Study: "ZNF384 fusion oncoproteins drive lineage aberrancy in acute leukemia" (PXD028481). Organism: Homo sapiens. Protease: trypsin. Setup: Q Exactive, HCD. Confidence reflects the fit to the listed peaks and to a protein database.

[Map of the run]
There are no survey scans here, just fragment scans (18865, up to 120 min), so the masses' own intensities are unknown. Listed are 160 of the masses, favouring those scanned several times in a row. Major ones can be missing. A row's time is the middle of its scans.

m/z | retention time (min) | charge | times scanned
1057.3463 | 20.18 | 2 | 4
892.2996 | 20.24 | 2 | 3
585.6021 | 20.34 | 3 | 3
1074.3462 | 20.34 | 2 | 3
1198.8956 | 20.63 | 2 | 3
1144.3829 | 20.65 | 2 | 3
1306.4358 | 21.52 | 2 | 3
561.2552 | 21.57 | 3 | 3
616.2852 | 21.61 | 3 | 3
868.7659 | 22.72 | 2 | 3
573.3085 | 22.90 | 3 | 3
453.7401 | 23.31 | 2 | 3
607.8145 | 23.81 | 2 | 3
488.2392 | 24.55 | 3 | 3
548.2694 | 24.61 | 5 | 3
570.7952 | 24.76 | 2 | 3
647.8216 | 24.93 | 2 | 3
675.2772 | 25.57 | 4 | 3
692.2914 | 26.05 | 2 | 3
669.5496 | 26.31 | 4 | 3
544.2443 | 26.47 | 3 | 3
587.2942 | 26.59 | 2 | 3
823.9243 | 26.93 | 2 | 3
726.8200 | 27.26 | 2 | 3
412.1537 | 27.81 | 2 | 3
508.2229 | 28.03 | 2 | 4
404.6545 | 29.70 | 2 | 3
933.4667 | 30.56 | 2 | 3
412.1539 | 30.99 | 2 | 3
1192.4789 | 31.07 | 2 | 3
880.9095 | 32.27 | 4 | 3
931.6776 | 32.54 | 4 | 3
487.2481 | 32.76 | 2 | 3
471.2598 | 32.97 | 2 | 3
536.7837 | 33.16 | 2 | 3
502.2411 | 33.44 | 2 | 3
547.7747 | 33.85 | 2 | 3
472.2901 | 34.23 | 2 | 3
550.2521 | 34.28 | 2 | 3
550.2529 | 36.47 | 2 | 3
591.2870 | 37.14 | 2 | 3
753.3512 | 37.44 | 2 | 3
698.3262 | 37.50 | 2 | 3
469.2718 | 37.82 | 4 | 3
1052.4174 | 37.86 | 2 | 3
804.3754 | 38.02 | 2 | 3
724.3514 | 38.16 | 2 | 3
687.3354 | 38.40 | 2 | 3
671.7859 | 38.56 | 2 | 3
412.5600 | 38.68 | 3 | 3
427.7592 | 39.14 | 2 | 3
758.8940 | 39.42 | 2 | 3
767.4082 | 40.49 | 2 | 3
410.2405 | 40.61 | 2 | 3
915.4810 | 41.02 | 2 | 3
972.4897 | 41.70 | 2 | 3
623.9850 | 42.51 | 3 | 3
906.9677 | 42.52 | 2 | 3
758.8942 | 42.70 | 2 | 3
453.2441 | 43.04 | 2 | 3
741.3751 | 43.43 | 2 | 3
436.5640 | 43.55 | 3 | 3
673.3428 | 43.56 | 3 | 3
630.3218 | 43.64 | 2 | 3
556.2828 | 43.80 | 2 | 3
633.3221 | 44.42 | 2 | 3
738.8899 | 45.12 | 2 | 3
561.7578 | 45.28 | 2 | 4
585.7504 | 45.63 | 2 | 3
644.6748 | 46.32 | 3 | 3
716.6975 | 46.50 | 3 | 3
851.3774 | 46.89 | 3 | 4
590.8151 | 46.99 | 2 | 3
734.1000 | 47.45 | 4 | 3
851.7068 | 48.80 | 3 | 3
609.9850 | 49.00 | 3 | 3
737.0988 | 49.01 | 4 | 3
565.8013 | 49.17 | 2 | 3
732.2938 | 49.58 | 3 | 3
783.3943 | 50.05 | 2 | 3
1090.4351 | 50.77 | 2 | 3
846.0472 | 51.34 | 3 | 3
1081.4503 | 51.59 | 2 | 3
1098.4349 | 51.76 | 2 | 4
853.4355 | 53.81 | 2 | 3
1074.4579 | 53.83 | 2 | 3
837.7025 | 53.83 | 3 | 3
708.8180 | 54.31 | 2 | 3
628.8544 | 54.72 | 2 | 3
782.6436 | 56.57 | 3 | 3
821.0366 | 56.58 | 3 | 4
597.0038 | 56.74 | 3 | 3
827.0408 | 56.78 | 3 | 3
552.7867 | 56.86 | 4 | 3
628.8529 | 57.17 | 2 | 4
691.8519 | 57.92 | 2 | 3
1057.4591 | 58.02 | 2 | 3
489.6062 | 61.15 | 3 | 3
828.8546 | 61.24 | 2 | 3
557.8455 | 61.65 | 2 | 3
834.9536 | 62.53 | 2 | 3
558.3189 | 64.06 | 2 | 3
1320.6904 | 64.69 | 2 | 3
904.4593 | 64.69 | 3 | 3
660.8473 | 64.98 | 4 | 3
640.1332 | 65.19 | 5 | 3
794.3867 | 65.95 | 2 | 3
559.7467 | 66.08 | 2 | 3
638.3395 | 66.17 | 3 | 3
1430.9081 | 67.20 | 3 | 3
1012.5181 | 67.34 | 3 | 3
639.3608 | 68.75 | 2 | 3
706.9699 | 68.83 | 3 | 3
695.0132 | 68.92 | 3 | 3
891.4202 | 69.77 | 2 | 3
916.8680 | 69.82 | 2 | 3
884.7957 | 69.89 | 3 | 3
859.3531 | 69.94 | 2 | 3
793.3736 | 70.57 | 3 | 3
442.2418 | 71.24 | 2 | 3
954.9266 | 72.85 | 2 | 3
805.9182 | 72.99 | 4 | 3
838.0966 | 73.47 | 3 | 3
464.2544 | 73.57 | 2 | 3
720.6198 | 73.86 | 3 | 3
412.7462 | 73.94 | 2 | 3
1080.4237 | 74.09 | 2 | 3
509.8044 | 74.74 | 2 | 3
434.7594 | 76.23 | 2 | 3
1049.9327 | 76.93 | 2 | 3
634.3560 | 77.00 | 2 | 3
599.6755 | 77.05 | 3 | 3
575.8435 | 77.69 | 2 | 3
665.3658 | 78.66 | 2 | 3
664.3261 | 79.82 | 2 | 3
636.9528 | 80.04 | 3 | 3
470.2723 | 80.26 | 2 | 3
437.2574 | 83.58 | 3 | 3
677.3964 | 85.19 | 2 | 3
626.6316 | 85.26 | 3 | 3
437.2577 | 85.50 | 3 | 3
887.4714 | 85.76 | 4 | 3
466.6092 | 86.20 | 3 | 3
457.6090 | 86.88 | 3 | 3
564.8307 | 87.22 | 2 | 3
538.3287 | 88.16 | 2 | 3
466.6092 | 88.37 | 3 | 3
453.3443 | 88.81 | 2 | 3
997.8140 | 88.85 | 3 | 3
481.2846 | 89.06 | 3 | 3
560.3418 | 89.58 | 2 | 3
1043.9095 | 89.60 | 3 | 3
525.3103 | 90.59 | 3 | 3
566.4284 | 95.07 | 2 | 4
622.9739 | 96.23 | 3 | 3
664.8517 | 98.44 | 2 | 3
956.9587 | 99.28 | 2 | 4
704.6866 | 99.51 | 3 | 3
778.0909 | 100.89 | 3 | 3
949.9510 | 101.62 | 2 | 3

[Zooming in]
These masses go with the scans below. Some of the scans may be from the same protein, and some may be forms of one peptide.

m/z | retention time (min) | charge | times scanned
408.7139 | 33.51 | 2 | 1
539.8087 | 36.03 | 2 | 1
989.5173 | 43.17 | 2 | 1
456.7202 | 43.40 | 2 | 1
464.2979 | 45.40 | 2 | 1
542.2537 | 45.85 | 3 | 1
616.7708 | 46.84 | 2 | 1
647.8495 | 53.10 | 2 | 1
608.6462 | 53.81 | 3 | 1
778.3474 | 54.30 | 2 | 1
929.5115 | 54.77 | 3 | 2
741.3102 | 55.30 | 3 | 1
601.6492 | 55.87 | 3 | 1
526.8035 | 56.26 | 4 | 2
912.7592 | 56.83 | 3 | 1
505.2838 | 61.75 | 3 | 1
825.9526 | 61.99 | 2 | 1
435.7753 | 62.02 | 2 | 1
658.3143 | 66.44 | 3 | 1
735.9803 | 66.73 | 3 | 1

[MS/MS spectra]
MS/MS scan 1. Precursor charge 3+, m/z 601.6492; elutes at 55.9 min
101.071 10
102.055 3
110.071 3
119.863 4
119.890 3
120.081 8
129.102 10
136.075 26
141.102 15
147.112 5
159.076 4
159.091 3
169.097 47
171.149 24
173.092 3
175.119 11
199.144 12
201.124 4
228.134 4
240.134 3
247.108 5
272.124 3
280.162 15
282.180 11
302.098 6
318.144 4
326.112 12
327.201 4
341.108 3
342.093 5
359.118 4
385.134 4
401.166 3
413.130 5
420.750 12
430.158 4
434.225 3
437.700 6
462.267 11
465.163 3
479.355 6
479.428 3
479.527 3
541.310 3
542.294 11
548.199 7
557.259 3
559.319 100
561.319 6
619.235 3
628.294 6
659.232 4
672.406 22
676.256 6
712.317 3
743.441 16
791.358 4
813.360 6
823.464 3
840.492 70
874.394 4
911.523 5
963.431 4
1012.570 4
Best match: VVQN[+0.9840]DAYTAPALPSSIR (highly likely)
Protein: Polymerase delta-interacting protein 3 (POLDIP3, Q9BY77)
Assignments:
101.071	immonium Q
136.075	immonium Y
141.102	internal-AP-CO
169.097	internal-AP
171.149	a2
173.092	internal-TA
175.119	y1
199.144	b2
201.124	internal-SI
228.134	internal-VQ
240.134	internal-APA
272.124	internal-PSS
280.162	y5 2+
282.180	internal-PAL
302.098	internal-N[+0.9840]DA
327.201	b3
359.118	internal-QN[+0.9840]D
420.750	y8 2+
430.158	internal-QN[+0.9840]DA
462.267	y4
465.163	internal-N[+0.9840]DAY
541.310	y5-H2O
542.294	y5-NH3
557.259	b5
559.319	y5
628.294	b6
672.406	y6
743.441	y7
791.358	b7
823.464	y8-NH3
840.492	y8
874.394	b8-H2O
911.523	y9
963.431	b9
1012.570	y10

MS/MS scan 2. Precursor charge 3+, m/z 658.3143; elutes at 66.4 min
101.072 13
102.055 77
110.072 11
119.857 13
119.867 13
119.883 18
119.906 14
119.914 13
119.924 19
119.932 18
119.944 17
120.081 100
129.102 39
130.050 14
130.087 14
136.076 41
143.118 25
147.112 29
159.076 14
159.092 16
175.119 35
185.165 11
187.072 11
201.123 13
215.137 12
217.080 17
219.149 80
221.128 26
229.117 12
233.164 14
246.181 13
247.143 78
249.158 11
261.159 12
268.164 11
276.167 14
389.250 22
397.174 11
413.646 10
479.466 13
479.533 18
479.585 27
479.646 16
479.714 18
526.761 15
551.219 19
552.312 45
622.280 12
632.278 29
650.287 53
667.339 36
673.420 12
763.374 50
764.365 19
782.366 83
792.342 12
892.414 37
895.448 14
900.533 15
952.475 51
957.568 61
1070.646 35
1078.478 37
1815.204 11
Best match: DGPHGSVLEEGLDDYLTR (almost certain)
Protein: Centrosomal protein of 120 kDa (CEP120, Q8N960)
Assignments:
102.055	immonium E
110.072	immonium H
136.076	immonium Y
175.119	y1
276.167	y2
389.250	y3
551.219	b6
552.312	y4
632.278	b7-H2O
650.287	b7
667.339	y5
763.374	b8
782.366	y6
892.414	b9
895.448	y7
952.475	y8
1078.478	b11

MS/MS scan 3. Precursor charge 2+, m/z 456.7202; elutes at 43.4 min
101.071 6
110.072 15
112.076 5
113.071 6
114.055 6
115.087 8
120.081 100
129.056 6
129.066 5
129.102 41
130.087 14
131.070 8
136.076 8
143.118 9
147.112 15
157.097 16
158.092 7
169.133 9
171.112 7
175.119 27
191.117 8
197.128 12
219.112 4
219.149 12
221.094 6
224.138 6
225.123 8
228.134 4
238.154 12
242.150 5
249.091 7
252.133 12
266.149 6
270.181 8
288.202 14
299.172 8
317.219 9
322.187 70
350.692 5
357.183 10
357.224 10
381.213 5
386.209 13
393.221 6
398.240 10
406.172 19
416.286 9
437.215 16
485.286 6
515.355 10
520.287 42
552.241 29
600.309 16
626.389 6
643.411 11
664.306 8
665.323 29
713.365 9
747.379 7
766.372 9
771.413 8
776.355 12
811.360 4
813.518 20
Best match: QPNPDWR (highly likely)
Protein: Protocadherin alpha-C2 (PCDHAC2, Q9Y5I4) (or a close relative)
Assignments:
101.071	a1
158.092	y1-NH3
175.119	y1
437.215	b4
552.241	b5
766.372	y6-H2O

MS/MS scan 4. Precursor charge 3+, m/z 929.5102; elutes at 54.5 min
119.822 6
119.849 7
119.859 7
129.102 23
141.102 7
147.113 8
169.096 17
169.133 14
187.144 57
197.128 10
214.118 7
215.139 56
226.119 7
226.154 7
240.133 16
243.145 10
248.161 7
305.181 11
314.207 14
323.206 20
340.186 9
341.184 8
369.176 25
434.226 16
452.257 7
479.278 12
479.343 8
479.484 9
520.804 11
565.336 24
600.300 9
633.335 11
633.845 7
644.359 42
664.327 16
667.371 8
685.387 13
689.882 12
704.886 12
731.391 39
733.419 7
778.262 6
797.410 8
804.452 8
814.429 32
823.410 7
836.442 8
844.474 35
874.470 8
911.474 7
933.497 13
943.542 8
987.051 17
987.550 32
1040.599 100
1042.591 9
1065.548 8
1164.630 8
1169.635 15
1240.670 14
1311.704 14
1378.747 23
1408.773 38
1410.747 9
Best match: TLVNKEEPPKELPAAEPVLSPLEGTK (almost certain)
Protein: Polymerase delta-interacting protein 3 (POLDIP3, Q9BY77)
Assignments:
129.102	y1-H2O
141.102	internal-PA-CO
147.113	y1
169.096	internal-PA
187.144	a2
197.128	b2-H2O
214.118	internal-VN
215.139	b2
226.154	internal-PK
240.133	internal-PAA
243.145	internal-NK
248.161	y2
305.181	y3
314.207	b3
323.206	internal-PPK
340.186	internal-ELP
369.176	internal-PAAE
434.226	y4
520.804	y10 2+
565.336	internal-PPKEL
633.335	b11 2+
644.359	y6
667.371	b6-H2O
685.387	b6
689.882	b12 2+
704.886	y14 2+
731.391	y7
797.410	b7-NH3
814.429	b7
844.474	y8
911.474	b8
943.542	y9
987.051	y19 2+
987.550	y19 2+ iso1
1040.599	y10
1169.635	y11
1240.670	y12
1311.704	y13
1378.747	b12
1408.773	y14

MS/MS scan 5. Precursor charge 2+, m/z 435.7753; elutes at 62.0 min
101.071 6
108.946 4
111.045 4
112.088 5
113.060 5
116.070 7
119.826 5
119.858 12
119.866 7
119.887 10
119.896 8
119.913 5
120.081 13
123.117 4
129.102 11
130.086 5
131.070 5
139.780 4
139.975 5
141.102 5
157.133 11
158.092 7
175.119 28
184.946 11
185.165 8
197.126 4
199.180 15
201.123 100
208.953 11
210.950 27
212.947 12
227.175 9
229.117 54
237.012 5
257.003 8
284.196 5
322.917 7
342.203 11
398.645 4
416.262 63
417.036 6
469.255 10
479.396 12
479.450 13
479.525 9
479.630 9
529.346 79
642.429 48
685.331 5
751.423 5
Best match: DLLLGIAR (highly likely)
Protein: Centrosomal protein of 120 kDa (CEP120, Q8N960)
Assignments:
112.088	immonium R-NH3
158.092	y1-NH3
175.119	y1
199.180	internal-LL-CO
201.123	a2
227.175	internal-LL
229.117	b2
284.196	internal-LLG
342.203	b3
416.262	y4
529.346	y5
642.429	y6

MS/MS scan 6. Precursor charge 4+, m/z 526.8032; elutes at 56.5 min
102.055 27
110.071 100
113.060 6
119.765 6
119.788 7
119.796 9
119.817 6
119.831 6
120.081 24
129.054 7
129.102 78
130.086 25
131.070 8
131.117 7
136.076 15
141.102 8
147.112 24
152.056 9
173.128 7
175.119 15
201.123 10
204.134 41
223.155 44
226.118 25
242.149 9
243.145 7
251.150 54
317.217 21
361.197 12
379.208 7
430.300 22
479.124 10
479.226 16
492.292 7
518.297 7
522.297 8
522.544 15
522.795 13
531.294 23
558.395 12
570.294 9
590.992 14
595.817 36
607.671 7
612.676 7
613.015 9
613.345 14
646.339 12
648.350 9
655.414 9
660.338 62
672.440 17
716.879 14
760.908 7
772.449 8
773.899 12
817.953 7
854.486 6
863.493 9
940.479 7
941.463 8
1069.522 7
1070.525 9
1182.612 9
Best match: HLQLAIRNDEELNKLLGK (almost certain)
Protein: Histone H2A type 2-A (H2AC18, Q6FI13) (or a close relative)
Assignments:
102.055	immonium E
110.071	immonium H
129.102	y1-H2O
130.086	y1-NH3
147.112	y1
204.134	y2
223.155	a2
242.149	internal-LQ
243.145	internal-NK
251.150	b2
317.217	y3
361.197	b3-H2O
379.208	b3
430.300	y4
492.292	b4
522.297	prec-H2O 4+
522.544	prec-NH3 4+
522.795	prec-NH3 4+ iso1
531.294	b9 2+
558.395	y5
595.817	b10 2+
655.414	y6-NH3
660.338	b11 2+
672.440	y6
716.879	b12 2+
773.899	b13 2+
854.486	y15-H2O 2+
863.493	y15 2+

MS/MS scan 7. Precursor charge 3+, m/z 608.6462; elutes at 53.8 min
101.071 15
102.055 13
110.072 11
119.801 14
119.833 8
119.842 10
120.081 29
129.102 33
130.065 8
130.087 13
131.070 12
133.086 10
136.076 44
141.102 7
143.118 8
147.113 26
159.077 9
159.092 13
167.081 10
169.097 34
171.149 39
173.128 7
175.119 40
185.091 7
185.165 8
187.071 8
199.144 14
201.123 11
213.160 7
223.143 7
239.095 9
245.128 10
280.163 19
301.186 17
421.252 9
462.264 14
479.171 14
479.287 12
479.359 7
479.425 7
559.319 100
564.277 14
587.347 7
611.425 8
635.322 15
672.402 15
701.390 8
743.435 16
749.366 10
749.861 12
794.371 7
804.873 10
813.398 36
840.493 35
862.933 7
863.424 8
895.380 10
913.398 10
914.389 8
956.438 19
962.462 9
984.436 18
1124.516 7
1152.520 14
Compared with scan 1, this peptide measures about 20.99 Da heavier. Shared peaks include scan 1's b2, y1, y4, y5, y5 2+, y6, y7 and y8. Moved by the same mass: that scan's b9 to 984.436.
Best match: VVQNDAYTAPALPSSIR plus a sodium ion in place of a proton (+21.982 Da), site not determined (highly likely)
Protein: Polymerase delta-interacting protein 3 (POLDIP3, Q9BY77)
Assignments:
101.071	immonium Q
136.076	immonium Y
141.102	internal-AP-CO
167.081	internal-PS-H2O
169.097	internal-AP
171.149	a2
173.128	internal-SI-CO
175.119	y1
185.091	internal-PS
199.144	b2
201.123	internal-SI
280.163	y5 2+
462.264	y4
559.319	y5
672.402	y6
743.435	y7
749.366	y14 2+
804.873	y15-NH3 2+
813.398	y15 2+
840.493	y8
862.933	y16 2+
895.380	b8-H2O
913.398	b8
956.438	a9
984.436	b9
1152.520	b11

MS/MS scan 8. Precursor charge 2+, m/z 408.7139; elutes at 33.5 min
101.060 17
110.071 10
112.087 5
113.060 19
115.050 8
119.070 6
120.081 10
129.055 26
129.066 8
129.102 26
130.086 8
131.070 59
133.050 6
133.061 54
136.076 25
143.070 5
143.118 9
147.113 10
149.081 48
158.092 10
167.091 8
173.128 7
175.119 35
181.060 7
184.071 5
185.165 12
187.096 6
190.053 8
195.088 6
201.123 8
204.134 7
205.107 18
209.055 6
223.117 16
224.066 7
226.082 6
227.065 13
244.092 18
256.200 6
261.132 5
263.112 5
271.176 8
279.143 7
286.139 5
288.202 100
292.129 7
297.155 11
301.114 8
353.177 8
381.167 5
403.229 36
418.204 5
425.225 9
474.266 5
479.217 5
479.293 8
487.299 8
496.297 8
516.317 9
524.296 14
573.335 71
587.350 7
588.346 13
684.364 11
Best match: NEGIEVR (almost certain)
Protein: NAD kinase 2, mitochondrial (NADK2, Q4G0N4)
Assignments:
112.087	immonium R-NH3
158.092	y1-NH3
175.119	y1
226.082	b2-H2O
227.065	b2-NH3
244.092	b2
301.114	b3
403.229	y3
516.317	y4
573.335	y5
684.364	y6-H2O

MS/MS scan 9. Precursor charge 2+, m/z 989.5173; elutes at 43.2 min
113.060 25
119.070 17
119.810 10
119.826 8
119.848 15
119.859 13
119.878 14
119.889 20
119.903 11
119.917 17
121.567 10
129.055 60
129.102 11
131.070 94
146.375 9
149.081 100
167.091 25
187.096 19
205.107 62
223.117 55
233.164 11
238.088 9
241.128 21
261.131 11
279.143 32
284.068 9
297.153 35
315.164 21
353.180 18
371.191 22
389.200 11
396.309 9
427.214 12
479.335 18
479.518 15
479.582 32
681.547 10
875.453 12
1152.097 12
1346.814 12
Best match: no reliable match

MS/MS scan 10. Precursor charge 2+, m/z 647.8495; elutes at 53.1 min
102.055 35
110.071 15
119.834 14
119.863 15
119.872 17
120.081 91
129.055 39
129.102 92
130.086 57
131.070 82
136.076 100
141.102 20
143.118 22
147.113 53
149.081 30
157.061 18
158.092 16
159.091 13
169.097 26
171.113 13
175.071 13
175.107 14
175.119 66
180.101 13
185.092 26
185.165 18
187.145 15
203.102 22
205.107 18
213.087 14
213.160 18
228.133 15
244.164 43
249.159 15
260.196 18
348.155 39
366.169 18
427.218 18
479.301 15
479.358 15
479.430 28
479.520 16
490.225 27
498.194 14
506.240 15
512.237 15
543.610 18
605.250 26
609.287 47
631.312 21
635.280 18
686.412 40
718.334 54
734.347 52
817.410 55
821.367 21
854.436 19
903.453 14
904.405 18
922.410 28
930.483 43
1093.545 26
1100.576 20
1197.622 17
Best match: PPAEVDPDTILK (almost certain)
Protein: Polymerase delta-interacting protein 3 (POLDIP3, Q9BY77)
Assignments:
102.055	immonium E
129.102	y1-H2O
130.086	y1-NH3
147.113	y1
260.196	y2
609.287	b6
686.412	y6
821.367	b8
904.405	b9-H2O
922.410	b9
1100.576	y10
1197.622	y11

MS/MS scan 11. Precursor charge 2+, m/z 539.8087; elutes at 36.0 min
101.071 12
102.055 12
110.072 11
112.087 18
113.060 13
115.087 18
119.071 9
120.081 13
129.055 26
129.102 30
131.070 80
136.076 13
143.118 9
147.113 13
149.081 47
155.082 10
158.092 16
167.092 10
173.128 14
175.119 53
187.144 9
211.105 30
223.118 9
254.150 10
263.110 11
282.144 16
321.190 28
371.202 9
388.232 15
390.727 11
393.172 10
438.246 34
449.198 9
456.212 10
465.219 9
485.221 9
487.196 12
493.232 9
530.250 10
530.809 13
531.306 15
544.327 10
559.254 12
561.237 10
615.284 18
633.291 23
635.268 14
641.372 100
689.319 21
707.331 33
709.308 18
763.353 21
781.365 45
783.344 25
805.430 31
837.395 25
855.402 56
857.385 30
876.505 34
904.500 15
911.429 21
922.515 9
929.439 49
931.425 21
Best match: LN[-17.0265]ARPGVGGVR (more likely than not)
Protein: Polymerase delta-interacting protein 3 (POLDIP3, Q9BY77), if the peptide is right
Assignments:
112.087	immonium R-NH3
158.092	y1-NH3
175.119	y1
211.105	b2
254.150	a3
282.144	b3
321.190	y7 2+
371.202	y4-NH3
388.232	y4
390.727	y8-NH3 2+
438.246	b4
641.372	y7
805.430	b9
876.505	a10
904.500	b10

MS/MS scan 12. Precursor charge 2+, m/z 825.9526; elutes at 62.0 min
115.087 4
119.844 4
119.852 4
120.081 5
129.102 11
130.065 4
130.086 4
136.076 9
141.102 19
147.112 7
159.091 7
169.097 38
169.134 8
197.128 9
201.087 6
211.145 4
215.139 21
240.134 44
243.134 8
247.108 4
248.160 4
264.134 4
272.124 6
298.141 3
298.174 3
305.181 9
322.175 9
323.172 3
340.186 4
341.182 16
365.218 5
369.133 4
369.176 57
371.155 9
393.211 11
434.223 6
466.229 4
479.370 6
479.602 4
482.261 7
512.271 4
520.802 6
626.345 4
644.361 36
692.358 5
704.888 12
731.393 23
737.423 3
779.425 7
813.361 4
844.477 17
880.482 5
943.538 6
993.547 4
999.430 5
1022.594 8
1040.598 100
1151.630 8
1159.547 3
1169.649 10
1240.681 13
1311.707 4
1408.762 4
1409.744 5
Relative to scan 4, the neutral mass is about 1135.62 Da lighter. Recurring here: that scan's y9, y10, y10 2+, y11, y12, y13, y14 and y14 2+. Shifted by that mass: that scan's b12 to 243.134 (b2 here).
Best match: ELPAAEPVLSPLEGTK (almost certain)
Protein: Polymerase delta-interacting protein 3 (POLDIP3, Q9BY77)
Assignments:
129.102	y1-H2O
130.086	y1-NH3
141.102	internal-PA-CO
147.112	y1
169.097	internal-PA
169.134	internal-PV-CO
197.128	internal-PV
201.087	internal-AE
211.145	internal-LP
215.139	a2
240.134	internal-PAA
243.134	b2
248.160	y2
272.124	internal-AAE
298.141	internal-AEP
298.174	internal-LSP
305.181	y3
322.175	b3-H2O
340.186	b3
369.176	internal-PAAE
393.211	b4-H2O
434.223	y4
466.229	internal-PAAEP
482.261	b5
520.802	y10 2+
626.345	y6-H2O
644.361	y6
704.888	y14 2+
731.393	y7
844.477	y8
943.538	y9
1022.594	y10-H2O
1040.598	y10
1151.630	y11-H2O
1169.649	y11
1240.681	y12
1311.707	y13
1408.762	y14

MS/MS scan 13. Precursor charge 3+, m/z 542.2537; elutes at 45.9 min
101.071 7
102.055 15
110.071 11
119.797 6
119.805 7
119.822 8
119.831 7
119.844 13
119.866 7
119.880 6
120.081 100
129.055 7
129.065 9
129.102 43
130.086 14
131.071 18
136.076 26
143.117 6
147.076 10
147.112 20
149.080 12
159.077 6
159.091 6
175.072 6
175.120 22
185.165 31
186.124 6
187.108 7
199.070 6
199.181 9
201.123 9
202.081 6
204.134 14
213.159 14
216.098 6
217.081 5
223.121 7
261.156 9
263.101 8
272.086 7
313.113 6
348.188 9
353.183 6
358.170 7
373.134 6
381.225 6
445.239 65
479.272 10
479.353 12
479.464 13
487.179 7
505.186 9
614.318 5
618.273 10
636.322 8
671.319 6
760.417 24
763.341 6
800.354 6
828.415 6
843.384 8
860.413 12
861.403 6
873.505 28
Best match: SSDTNIFDSNVPSNK (almost certain)
Protein: Zinc finger CCCH domain-containing protein 14 (ZC3H14, Q6PJT7)
Assignments:
120.081	immonium F
129.102	y1-H2O
130.086	y1-NH3
147.076	a2
147.112	y1
175.072	b2
223.121	y4 2+
261.156	y2
272.086	b3-H2O
348.188	y3
373.134	b4-H2O
445.239	y4
487.179	b5-H2O
505.186	b5
618.273	b6
843.384	y8-NH3
860.413	y8

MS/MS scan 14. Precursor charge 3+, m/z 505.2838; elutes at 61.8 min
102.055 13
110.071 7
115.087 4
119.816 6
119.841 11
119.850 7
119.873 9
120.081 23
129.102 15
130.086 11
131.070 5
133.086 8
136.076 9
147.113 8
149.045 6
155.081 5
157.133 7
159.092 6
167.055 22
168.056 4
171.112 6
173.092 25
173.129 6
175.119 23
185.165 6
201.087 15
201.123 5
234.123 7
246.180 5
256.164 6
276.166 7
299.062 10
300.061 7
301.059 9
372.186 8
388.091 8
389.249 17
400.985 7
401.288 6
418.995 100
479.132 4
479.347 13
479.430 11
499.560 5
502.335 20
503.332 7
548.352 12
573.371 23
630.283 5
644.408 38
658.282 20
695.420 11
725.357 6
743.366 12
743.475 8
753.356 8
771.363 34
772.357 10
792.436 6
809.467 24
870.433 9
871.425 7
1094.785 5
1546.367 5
Best match: EGDREAIVAALLTR (almost certain)
Protein: Probable ATP-dependent RNA helicase DDX27 (DDX27, Q96GQ7)
Assignments:
102.055	a1
175.119	y1
256.164	internal-AAL
276.166	y2
389.249	y3
502.335	y4
573.371	y5
630.283	a6
644.408	y6
658.282	b6
743.366	a7
743.475	y7
753.356	b7-H2O
771.363	b7
870.433	b8

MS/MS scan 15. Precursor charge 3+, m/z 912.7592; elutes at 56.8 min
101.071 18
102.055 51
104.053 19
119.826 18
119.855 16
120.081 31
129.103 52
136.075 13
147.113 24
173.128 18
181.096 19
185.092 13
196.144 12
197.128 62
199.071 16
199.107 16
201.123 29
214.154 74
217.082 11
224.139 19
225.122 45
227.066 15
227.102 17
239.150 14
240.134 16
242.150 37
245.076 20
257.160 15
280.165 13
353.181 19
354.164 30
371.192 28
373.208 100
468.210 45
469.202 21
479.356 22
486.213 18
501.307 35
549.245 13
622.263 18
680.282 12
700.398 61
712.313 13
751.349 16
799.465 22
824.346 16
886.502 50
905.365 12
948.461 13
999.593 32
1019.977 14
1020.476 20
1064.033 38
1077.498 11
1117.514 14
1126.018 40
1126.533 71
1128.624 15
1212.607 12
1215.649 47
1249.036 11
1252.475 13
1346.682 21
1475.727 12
Best match: QLEDPNGSFSN[+0.9840]AEMSELSVAQKPEK (about even); QLEDPN[+0.9840]GSFSNAEMSELSVAQKPEK (less likely)
The peaks do not settle the modification site.
Protein: Zinc finger CCCH domain-containing protein 14 (ZC3H14, Q6PJT7)
Assignments (best match):
101.071	a1
102.055	immonium E
104.053	immonium M
120.081	immonium F
129.103	y1-H2O
147.113	y1
173.128	internal-LS-CO
199.071	internal-SE-H2O
199.107	internal-PE-CO
201.123	internal-LS
214.154	a2
217.082	internal-SE
224.139	b2-H2O
225.122	b2-NH3
227.066	internal-ED-H2O
227.102	internal-PE
242.150	b2
245.076	internal-ED
257.160	internal-QK
353.181	b3-H2O
354.164	b3-NH3
371.192	b3
373.208	y3
468.210	b4-H2O
469.202	b4-NH3
486.213	b4
501.307	y4
680.282	b6-NH3
700.398	y6
799.465	y7
824.346	b8-NH3
886.502	y8
948.461	y17 2+
999.593	y9
1020.476	y19 2+
1077.498	y20 2+
1117.514	y21-NH3 2+
1126.018	y21 2+
1128.624	y10
1215.649	y11
1346.682	y12
1475.727	y13

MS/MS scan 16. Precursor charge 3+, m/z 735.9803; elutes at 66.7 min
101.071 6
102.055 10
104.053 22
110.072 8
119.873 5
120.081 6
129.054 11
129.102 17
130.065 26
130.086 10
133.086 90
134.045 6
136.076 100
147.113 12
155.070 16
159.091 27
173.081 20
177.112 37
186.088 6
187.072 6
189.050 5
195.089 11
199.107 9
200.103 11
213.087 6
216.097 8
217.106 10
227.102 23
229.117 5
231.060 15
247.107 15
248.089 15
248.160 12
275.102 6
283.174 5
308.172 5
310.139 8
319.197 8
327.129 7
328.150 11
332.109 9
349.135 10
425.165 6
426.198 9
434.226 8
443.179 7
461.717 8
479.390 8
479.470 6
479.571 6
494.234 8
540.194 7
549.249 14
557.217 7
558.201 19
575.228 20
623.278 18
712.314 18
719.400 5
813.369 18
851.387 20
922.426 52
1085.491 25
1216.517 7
Best match: GHLDAELDAYMAQTDPETND (almost certain)
Protein: Chromatin target of PRMT1 protein (CHTOP, Q9Y3Y2)
Assignments:
101.071	immonium Q
102.055	immonium E
104.053	immonium M
110.072	immonium H
134.045	y1
136.076	immonium Y
187.072	internal-DA
195.089	b2
199.107	internal-PE-CO
200.103	internal-AQ
213.087	internal-DP
216.097	internal-TN
227.102	internal-PE
229.117	internal-LD
231.060	y2-NH3
248.089	y2
308.172	b3
310.139	internal-PET-H2O
328.150	internal-PET
332.109	y3-NH3
349.135	y3
426.198	b8 2+
443.179	internal-TDPE
461.717	b9 2+
494.234	b5
557.217	y5-H2O
558.201	y5-NH3
575.228	y5
623.278	b6
851.387	b8
922.426	b9
1085.491	b10

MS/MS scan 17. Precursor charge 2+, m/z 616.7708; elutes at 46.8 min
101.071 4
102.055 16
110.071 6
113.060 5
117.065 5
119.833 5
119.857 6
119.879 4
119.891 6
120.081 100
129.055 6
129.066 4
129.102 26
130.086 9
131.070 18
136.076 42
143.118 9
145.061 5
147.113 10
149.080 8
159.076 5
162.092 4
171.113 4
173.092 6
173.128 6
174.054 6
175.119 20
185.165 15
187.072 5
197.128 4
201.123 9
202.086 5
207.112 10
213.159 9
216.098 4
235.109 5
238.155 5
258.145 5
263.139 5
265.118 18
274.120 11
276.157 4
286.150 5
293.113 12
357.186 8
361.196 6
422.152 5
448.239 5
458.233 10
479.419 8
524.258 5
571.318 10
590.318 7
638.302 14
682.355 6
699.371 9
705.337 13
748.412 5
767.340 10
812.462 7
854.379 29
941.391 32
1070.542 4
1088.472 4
Best match: GSFSSENYWR (almost certain)
Protein: RNA demethylase ALKBH5 (ALKBH5, Q6P6C2)
Assignments:
102.055	immonium E
117.065	a2
120.081	immonium F
136.076	immonium Y
145.061	b2
175.119	y1
274.120	b3-H2O
361.196	y2
524.258	y3
638.302	y4
767.340	y5
854.379	y6
941.391	y7
1088.472	y8

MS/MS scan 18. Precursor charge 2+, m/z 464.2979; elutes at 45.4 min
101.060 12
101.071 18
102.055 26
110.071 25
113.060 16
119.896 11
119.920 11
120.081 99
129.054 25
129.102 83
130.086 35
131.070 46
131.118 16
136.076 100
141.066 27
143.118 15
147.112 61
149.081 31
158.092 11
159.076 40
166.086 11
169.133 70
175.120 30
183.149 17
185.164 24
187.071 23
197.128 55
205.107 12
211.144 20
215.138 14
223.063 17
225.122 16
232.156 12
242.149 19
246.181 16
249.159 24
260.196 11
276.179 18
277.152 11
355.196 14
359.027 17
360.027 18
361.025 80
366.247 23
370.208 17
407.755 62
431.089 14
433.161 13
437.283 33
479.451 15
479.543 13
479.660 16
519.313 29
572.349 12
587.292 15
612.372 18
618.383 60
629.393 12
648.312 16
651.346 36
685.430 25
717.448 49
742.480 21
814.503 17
Best match: LPVVSSVVK (almost certain)
Protein: Zinc finger CCCH domain-containing protein 14 (ZC3H14, Q6PJT7)
Assignments:
129.102	y1-H2O
130.086	y1-NH3
147.112	y1
183.149	a2
211.144	b2
246.181	y2
407.755	y8 2+
519.313	y5
618.383	y6
717.448	y7
814.503	y8

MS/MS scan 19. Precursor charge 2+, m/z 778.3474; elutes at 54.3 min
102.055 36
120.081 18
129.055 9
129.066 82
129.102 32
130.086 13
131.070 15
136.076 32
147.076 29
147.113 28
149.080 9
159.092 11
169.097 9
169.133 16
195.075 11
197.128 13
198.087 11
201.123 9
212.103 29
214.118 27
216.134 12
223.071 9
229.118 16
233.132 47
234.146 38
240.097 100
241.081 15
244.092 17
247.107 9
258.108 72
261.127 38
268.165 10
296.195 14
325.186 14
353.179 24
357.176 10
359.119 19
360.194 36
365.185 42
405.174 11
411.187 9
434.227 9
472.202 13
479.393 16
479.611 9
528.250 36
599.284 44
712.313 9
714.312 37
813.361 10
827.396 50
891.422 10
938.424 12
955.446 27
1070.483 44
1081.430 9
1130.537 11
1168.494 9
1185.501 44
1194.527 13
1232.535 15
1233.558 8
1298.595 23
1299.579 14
Best match: EQLDN[+0.9840]QLDAYMSK (almost certain)
Protein: Chromatin target of PRMT1 protein (CHTOP, Q9Y3Y2)
Assignments:
102.055	a1
129.102	y1-H2O
130.086	y1-NH3
136.076	immonium Y
147.113	y1
201.123	internal-LD-CO
216.134	y2-H2O
229.118	internal-LD
234.146	y2
240.097	b2-H2O
241.081	b2-NH3
244.092	internal-N[+0.9840]Q
258.108	b2
353.179	b3-H2O
357.176	internal-QLD
359.119	internal-DN[+0.9840]Q
365.185	y3
472.202	internal-QLDN[+0.9840]
528.250	y4
599.284	y5
714.312	y6
827.396	y7
938.424	y8-NH3
955.446	y8
1070.483	y9
1168.494	y10-NH3
1185.501	y10
1298.595	y11

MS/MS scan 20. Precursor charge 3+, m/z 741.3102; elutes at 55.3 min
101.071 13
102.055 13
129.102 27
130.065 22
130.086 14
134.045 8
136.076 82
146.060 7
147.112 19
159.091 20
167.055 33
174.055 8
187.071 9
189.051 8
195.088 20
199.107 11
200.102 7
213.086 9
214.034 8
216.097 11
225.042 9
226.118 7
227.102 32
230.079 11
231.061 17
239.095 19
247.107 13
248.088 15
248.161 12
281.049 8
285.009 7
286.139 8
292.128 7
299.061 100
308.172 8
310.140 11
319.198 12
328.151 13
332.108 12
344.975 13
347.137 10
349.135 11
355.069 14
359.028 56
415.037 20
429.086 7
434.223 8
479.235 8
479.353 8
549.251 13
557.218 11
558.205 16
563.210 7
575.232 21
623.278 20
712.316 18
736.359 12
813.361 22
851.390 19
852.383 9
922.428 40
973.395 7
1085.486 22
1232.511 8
Relative to scan 16, this peptide measures about 15.99 Da heavier. The peaks in common include scan 16's b6, b8, b9, b10, y1, y2, y3 and y5.
Best match: GHLDAELDAYM[+15.9949]AQTDPETND (almost certain)
Protein: Chromatin target of PRMT1 protein (CHTOP, Q9Y3Y2)
Assignments:
101.071	immonium Q
102.055	immonium E
134.045	y1
136.076	immonium Y
195.088	b2
230.079	y2-H2O
231.061	y2-NH3
248.088	y2
308.172	b3
310.140	internal-PET-H2O
328.151	internal-PET
332.108	y3-NH3
347.137	internal-M[+15.9949]AQ
349.135	y3
557.218	y5-H2O
558.205	y5-NH3
575.232	y5
623.278	b6
736.359	b7
851.390	b8
922.428	b9
1085.486	b10

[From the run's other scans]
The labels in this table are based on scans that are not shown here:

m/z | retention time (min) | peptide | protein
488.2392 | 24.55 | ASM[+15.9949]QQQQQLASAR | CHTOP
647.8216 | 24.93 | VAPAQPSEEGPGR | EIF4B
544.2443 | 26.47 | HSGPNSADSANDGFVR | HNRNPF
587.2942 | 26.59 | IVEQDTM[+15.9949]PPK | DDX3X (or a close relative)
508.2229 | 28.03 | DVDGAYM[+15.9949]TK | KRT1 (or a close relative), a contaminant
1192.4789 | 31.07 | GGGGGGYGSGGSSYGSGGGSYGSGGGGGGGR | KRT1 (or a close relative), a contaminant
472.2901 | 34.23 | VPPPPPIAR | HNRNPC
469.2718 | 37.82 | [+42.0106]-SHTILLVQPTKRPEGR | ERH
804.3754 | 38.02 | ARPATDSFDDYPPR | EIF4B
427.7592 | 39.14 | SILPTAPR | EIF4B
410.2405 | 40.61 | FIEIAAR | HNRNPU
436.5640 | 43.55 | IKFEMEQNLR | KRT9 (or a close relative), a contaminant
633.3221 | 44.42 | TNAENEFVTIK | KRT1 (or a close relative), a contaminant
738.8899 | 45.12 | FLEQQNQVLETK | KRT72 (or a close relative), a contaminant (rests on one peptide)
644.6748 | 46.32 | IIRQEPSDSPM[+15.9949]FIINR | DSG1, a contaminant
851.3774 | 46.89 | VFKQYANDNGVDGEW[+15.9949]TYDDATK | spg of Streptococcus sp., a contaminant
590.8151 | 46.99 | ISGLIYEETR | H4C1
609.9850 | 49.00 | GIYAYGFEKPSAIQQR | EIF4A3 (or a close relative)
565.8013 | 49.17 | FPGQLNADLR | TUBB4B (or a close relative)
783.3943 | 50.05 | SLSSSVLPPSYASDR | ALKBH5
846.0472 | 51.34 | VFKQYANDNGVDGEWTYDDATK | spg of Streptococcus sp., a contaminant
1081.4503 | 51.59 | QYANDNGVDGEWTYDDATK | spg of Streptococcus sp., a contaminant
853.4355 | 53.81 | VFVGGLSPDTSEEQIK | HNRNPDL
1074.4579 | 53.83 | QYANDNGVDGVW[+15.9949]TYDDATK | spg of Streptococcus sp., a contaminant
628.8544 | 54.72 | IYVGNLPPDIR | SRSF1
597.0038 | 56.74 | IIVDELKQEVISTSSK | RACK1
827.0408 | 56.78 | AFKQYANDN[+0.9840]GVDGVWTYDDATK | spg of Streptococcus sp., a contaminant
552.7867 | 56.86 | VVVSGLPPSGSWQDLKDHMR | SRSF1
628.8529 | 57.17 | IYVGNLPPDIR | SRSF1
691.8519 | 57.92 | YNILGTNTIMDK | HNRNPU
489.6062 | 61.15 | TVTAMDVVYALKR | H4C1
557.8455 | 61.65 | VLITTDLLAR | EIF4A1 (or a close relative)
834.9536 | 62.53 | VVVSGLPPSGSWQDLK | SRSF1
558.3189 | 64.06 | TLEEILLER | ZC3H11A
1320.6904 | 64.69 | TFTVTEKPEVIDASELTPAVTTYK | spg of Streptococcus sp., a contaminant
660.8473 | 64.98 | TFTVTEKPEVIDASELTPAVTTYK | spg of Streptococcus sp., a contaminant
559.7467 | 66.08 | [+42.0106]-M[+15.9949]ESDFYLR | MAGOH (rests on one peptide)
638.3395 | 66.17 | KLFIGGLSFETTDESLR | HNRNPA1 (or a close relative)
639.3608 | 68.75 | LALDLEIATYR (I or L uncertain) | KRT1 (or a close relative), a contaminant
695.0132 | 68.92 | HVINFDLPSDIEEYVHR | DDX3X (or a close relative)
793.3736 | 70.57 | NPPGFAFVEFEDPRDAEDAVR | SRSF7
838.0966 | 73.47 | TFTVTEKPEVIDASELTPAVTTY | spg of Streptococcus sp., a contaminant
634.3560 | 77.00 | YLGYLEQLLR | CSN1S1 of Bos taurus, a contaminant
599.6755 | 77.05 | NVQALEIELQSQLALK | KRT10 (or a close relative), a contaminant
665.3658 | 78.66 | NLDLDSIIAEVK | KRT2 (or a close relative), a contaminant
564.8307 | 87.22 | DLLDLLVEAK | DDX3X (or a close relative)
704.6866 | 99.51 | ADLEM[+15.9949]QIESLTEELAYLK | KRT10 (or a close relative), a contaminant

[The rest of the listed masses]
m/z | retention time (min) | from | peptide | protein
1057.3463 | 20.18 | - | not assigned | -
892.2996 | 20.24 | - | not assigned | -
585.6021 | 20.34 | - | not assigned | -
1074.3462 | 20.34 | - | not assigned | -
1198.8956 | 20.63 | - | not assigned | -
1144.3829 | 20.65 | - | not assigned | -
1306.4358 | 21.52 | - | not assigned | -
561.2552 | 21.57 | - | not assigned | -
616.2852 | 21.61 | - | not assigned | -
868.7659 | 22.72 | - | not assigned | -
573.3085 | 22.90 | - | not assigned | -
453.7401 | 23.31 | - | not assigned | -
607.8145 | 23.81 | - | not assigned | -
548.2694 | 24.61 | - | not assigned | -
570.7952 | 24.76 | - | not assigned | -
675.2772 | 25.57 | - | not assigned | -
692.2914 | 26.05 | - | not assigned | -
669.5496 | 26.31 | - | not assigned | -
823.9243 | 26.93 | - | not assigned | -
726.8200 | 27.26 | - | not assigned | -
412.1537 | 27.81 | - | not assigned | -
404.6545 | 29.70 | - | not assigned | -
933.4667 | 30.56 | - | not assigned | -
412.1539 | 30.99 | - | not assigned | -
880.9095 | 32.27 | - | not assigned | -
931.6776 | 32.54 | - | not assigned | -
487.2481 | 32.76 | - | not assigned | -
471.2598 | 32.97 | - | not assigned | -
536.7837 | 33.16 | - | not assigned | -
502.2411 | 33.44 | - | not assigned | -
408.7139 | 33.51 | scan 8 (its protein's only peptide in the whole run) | NEGIEVR | NADK2 (rests on one peptide)
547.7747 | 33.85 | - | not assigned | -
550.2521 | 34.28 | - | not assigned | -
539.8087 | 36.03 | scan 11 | LN[-17.0265]ARPGVGGVR (uncertain) | POLDIP3, if the peptide is right
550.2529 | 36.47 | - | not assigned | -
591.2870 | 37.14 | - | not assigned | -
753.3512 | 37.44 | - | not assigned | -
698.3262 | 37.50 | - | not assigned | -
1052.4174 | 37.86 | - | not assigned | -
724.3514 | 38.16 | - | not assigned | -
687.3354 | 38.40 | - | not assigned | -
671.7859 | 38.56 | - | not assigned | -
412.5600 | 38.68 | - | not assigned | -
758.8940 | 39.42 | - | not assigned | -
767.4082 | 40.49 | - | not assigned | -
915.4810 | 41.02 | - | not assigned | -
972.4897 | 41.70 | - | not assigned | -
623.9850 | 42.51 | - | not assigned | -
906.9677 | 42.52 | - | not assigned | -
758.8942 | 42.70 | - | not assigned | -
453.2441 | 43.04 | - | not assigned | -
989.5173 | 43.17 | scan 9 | not assigned | -
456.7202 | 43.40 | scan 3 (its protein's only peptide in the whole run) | QPNPDWR | PCDHAC2 (or a close relative) (rests on one peptide)
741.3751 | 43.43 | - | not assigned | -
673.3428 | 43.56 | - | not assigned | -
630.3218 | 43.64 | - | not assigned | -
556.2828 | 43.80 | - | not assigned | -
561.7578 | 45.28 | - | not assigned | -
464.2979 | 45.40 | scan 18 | LPVVSSVVK | ZC3H14
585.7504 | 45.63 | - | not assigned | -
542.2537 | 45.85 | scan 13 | SSDTNIFDSNVPSNK | ZC3H14
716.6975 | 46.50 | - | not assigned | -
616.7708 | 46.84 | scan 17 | GSFSSENYWR | ALKBH5
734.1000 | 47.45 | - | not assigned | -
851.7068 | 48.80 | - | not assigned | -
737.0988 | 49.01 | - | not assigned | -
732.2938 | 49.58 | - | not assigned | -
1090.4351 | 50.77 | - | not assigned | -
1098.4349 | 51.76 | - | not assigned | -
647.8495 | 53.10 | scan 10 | PPAEVDPDTILK | POLDIP3
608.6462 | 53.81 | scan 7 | VVQNDAYTAPALPSSIR and a sodium ion in place of a proton (+21.982 Da), position not fixed by the fragments | POLDIP3
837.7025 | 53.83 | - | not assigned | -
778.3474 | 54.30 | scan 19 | EQLDN[+0.9840]QLDAYMSK | CHTOP
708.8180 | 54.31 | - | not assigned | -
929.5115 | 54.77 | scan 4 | TLVNKEEPPKELPAAEPVLSPLEGTK | POLDIP3
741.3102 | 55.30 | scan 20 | GHLDAELDAYM[+15.9949]AQTDPETND | CHTOP
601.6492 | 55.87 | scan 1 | VVQN[+0.9840]DAYTAPALPSSIR | POLDIP3
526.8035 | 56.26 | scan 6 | HLQLAIRNDEELNKLLGK | H2AC18 (or a close relative)
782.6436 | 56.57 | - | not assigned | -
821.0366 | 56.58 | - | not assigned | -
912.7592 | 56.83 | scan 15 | QLEDPNGSFSN[+0.9840]AEMSELSVAQKPEK (site uncertain) | ZC3H14
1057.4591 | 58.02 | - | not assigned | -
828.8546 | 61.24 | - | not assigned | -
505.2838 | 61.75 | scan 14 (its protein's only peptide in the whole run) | EGDREAIVAALLTR | DDX27 (rests on one peptide)
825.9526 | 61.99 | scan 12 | ELPAAEPVLSPLEGTK | POLDIP3
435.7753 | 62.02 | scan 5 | DLLLGIAR | CEP120
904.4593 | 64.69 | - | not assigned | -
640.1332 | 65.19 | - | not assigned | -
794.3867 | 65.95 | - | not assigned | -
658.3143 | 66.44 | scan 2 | DGPHGSVLEEGLDDYLTR | CEP120
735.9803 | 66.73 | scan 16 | GHLDAELDAYMAQTDPETND | CHTOP
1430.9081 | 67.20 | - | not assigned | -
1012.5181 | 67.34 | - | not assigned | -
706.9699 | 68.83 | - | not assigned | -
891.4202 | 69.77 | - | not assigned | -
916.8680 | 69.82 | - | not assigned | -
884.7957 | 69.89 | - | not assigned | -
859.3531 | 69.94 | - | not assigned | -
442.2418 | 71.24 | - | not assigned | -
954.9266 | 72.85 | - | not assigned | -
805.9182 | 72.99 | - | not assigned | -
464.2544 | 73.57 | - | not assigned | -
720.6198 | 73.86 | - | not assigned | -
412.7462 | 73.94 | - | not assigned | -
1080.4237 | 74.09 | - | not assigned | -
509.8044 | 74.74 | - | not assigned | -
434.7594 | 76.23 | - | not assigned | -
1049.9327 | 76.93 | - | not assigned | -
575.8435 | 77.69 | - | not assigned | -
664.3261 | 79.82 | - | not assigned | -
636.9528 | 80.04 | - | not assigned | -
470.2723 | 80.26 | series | probably a PEG-type polymer or detergent, one of a series 44.026 Da apart in neutral mass | -
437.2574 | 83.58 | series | probably a PEG-type polymer or detergent, one of a series 44.026 Da apart in neutral mass | -
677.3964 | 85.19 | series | probably a PEG-type polymer or detergent, one of a series 44.026 Da apart in neutral mass | -
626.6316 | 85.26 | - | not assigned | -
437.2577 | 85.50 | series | probably a PEG-type polymer or detergent, one of a series 44.026 Da apart in neutral mass | -
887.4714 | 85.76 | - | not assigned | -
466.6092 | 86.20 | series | probably a PEG-type polymer or detergent, one of a series 44.026 Da apart in neutral mass | -
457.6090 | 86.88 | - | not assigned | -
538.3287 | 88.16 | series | probably a PEG-type polymer or detergent, one of a series 44.026 Da apart in neutral mass | -
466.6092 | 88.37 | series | probably a PEG-type polymer or detergent, one of a series 44.026 Da apart in neutral mass | -
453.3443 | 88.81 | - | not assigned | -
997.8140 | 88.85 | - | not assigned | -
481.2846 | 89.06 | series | probably a PEG-type polymer or detergent, one of a series 44.026 Da apart in neutral mass | -
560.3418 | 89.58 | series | probably a PEG-type polymer or detergent, one of a series 44.026 Da apart in neutral mass | -
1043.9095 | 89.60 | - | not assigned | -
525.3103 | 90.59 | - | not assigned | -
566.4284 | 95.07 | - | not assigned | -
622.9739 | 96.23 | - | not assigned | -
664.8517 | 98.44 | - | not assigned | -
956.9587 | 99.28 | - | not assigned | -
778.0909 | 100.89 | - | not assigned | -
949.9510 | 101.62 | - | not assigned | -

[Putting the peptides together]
- Scans 1, 4, 7, 10 and 12: 4 peptides of Polymerase delta-interacting protein 3 (POLDIP3, Q9BY77). These scans cover residues 230-246, 256-281 and 389-400 of its 421 residues. Scan 11 may belong here too.
- Scans 2 and 5: 2 peptides of Centrosomal protein of 120 kDa (CEP120, Q8N960). These scans cover residues 543-550 and 930-947 of its 986 residues.
- Scans 13, 15 and 18: 3 peptides of Zinc finger CCCH domain-containing protein 14 (ZC3H14, Q6PJT7). These scans cover residues 85-99, 296-304 and 572-596 of its 736 residues.
- Scans 16, 19 and 20: 2 peptides of Chromatin target of PRMT1 protein (CHTOP, Q9Y3Y2). These scans cover residues 214-226 and 229-248 of its 248 residues.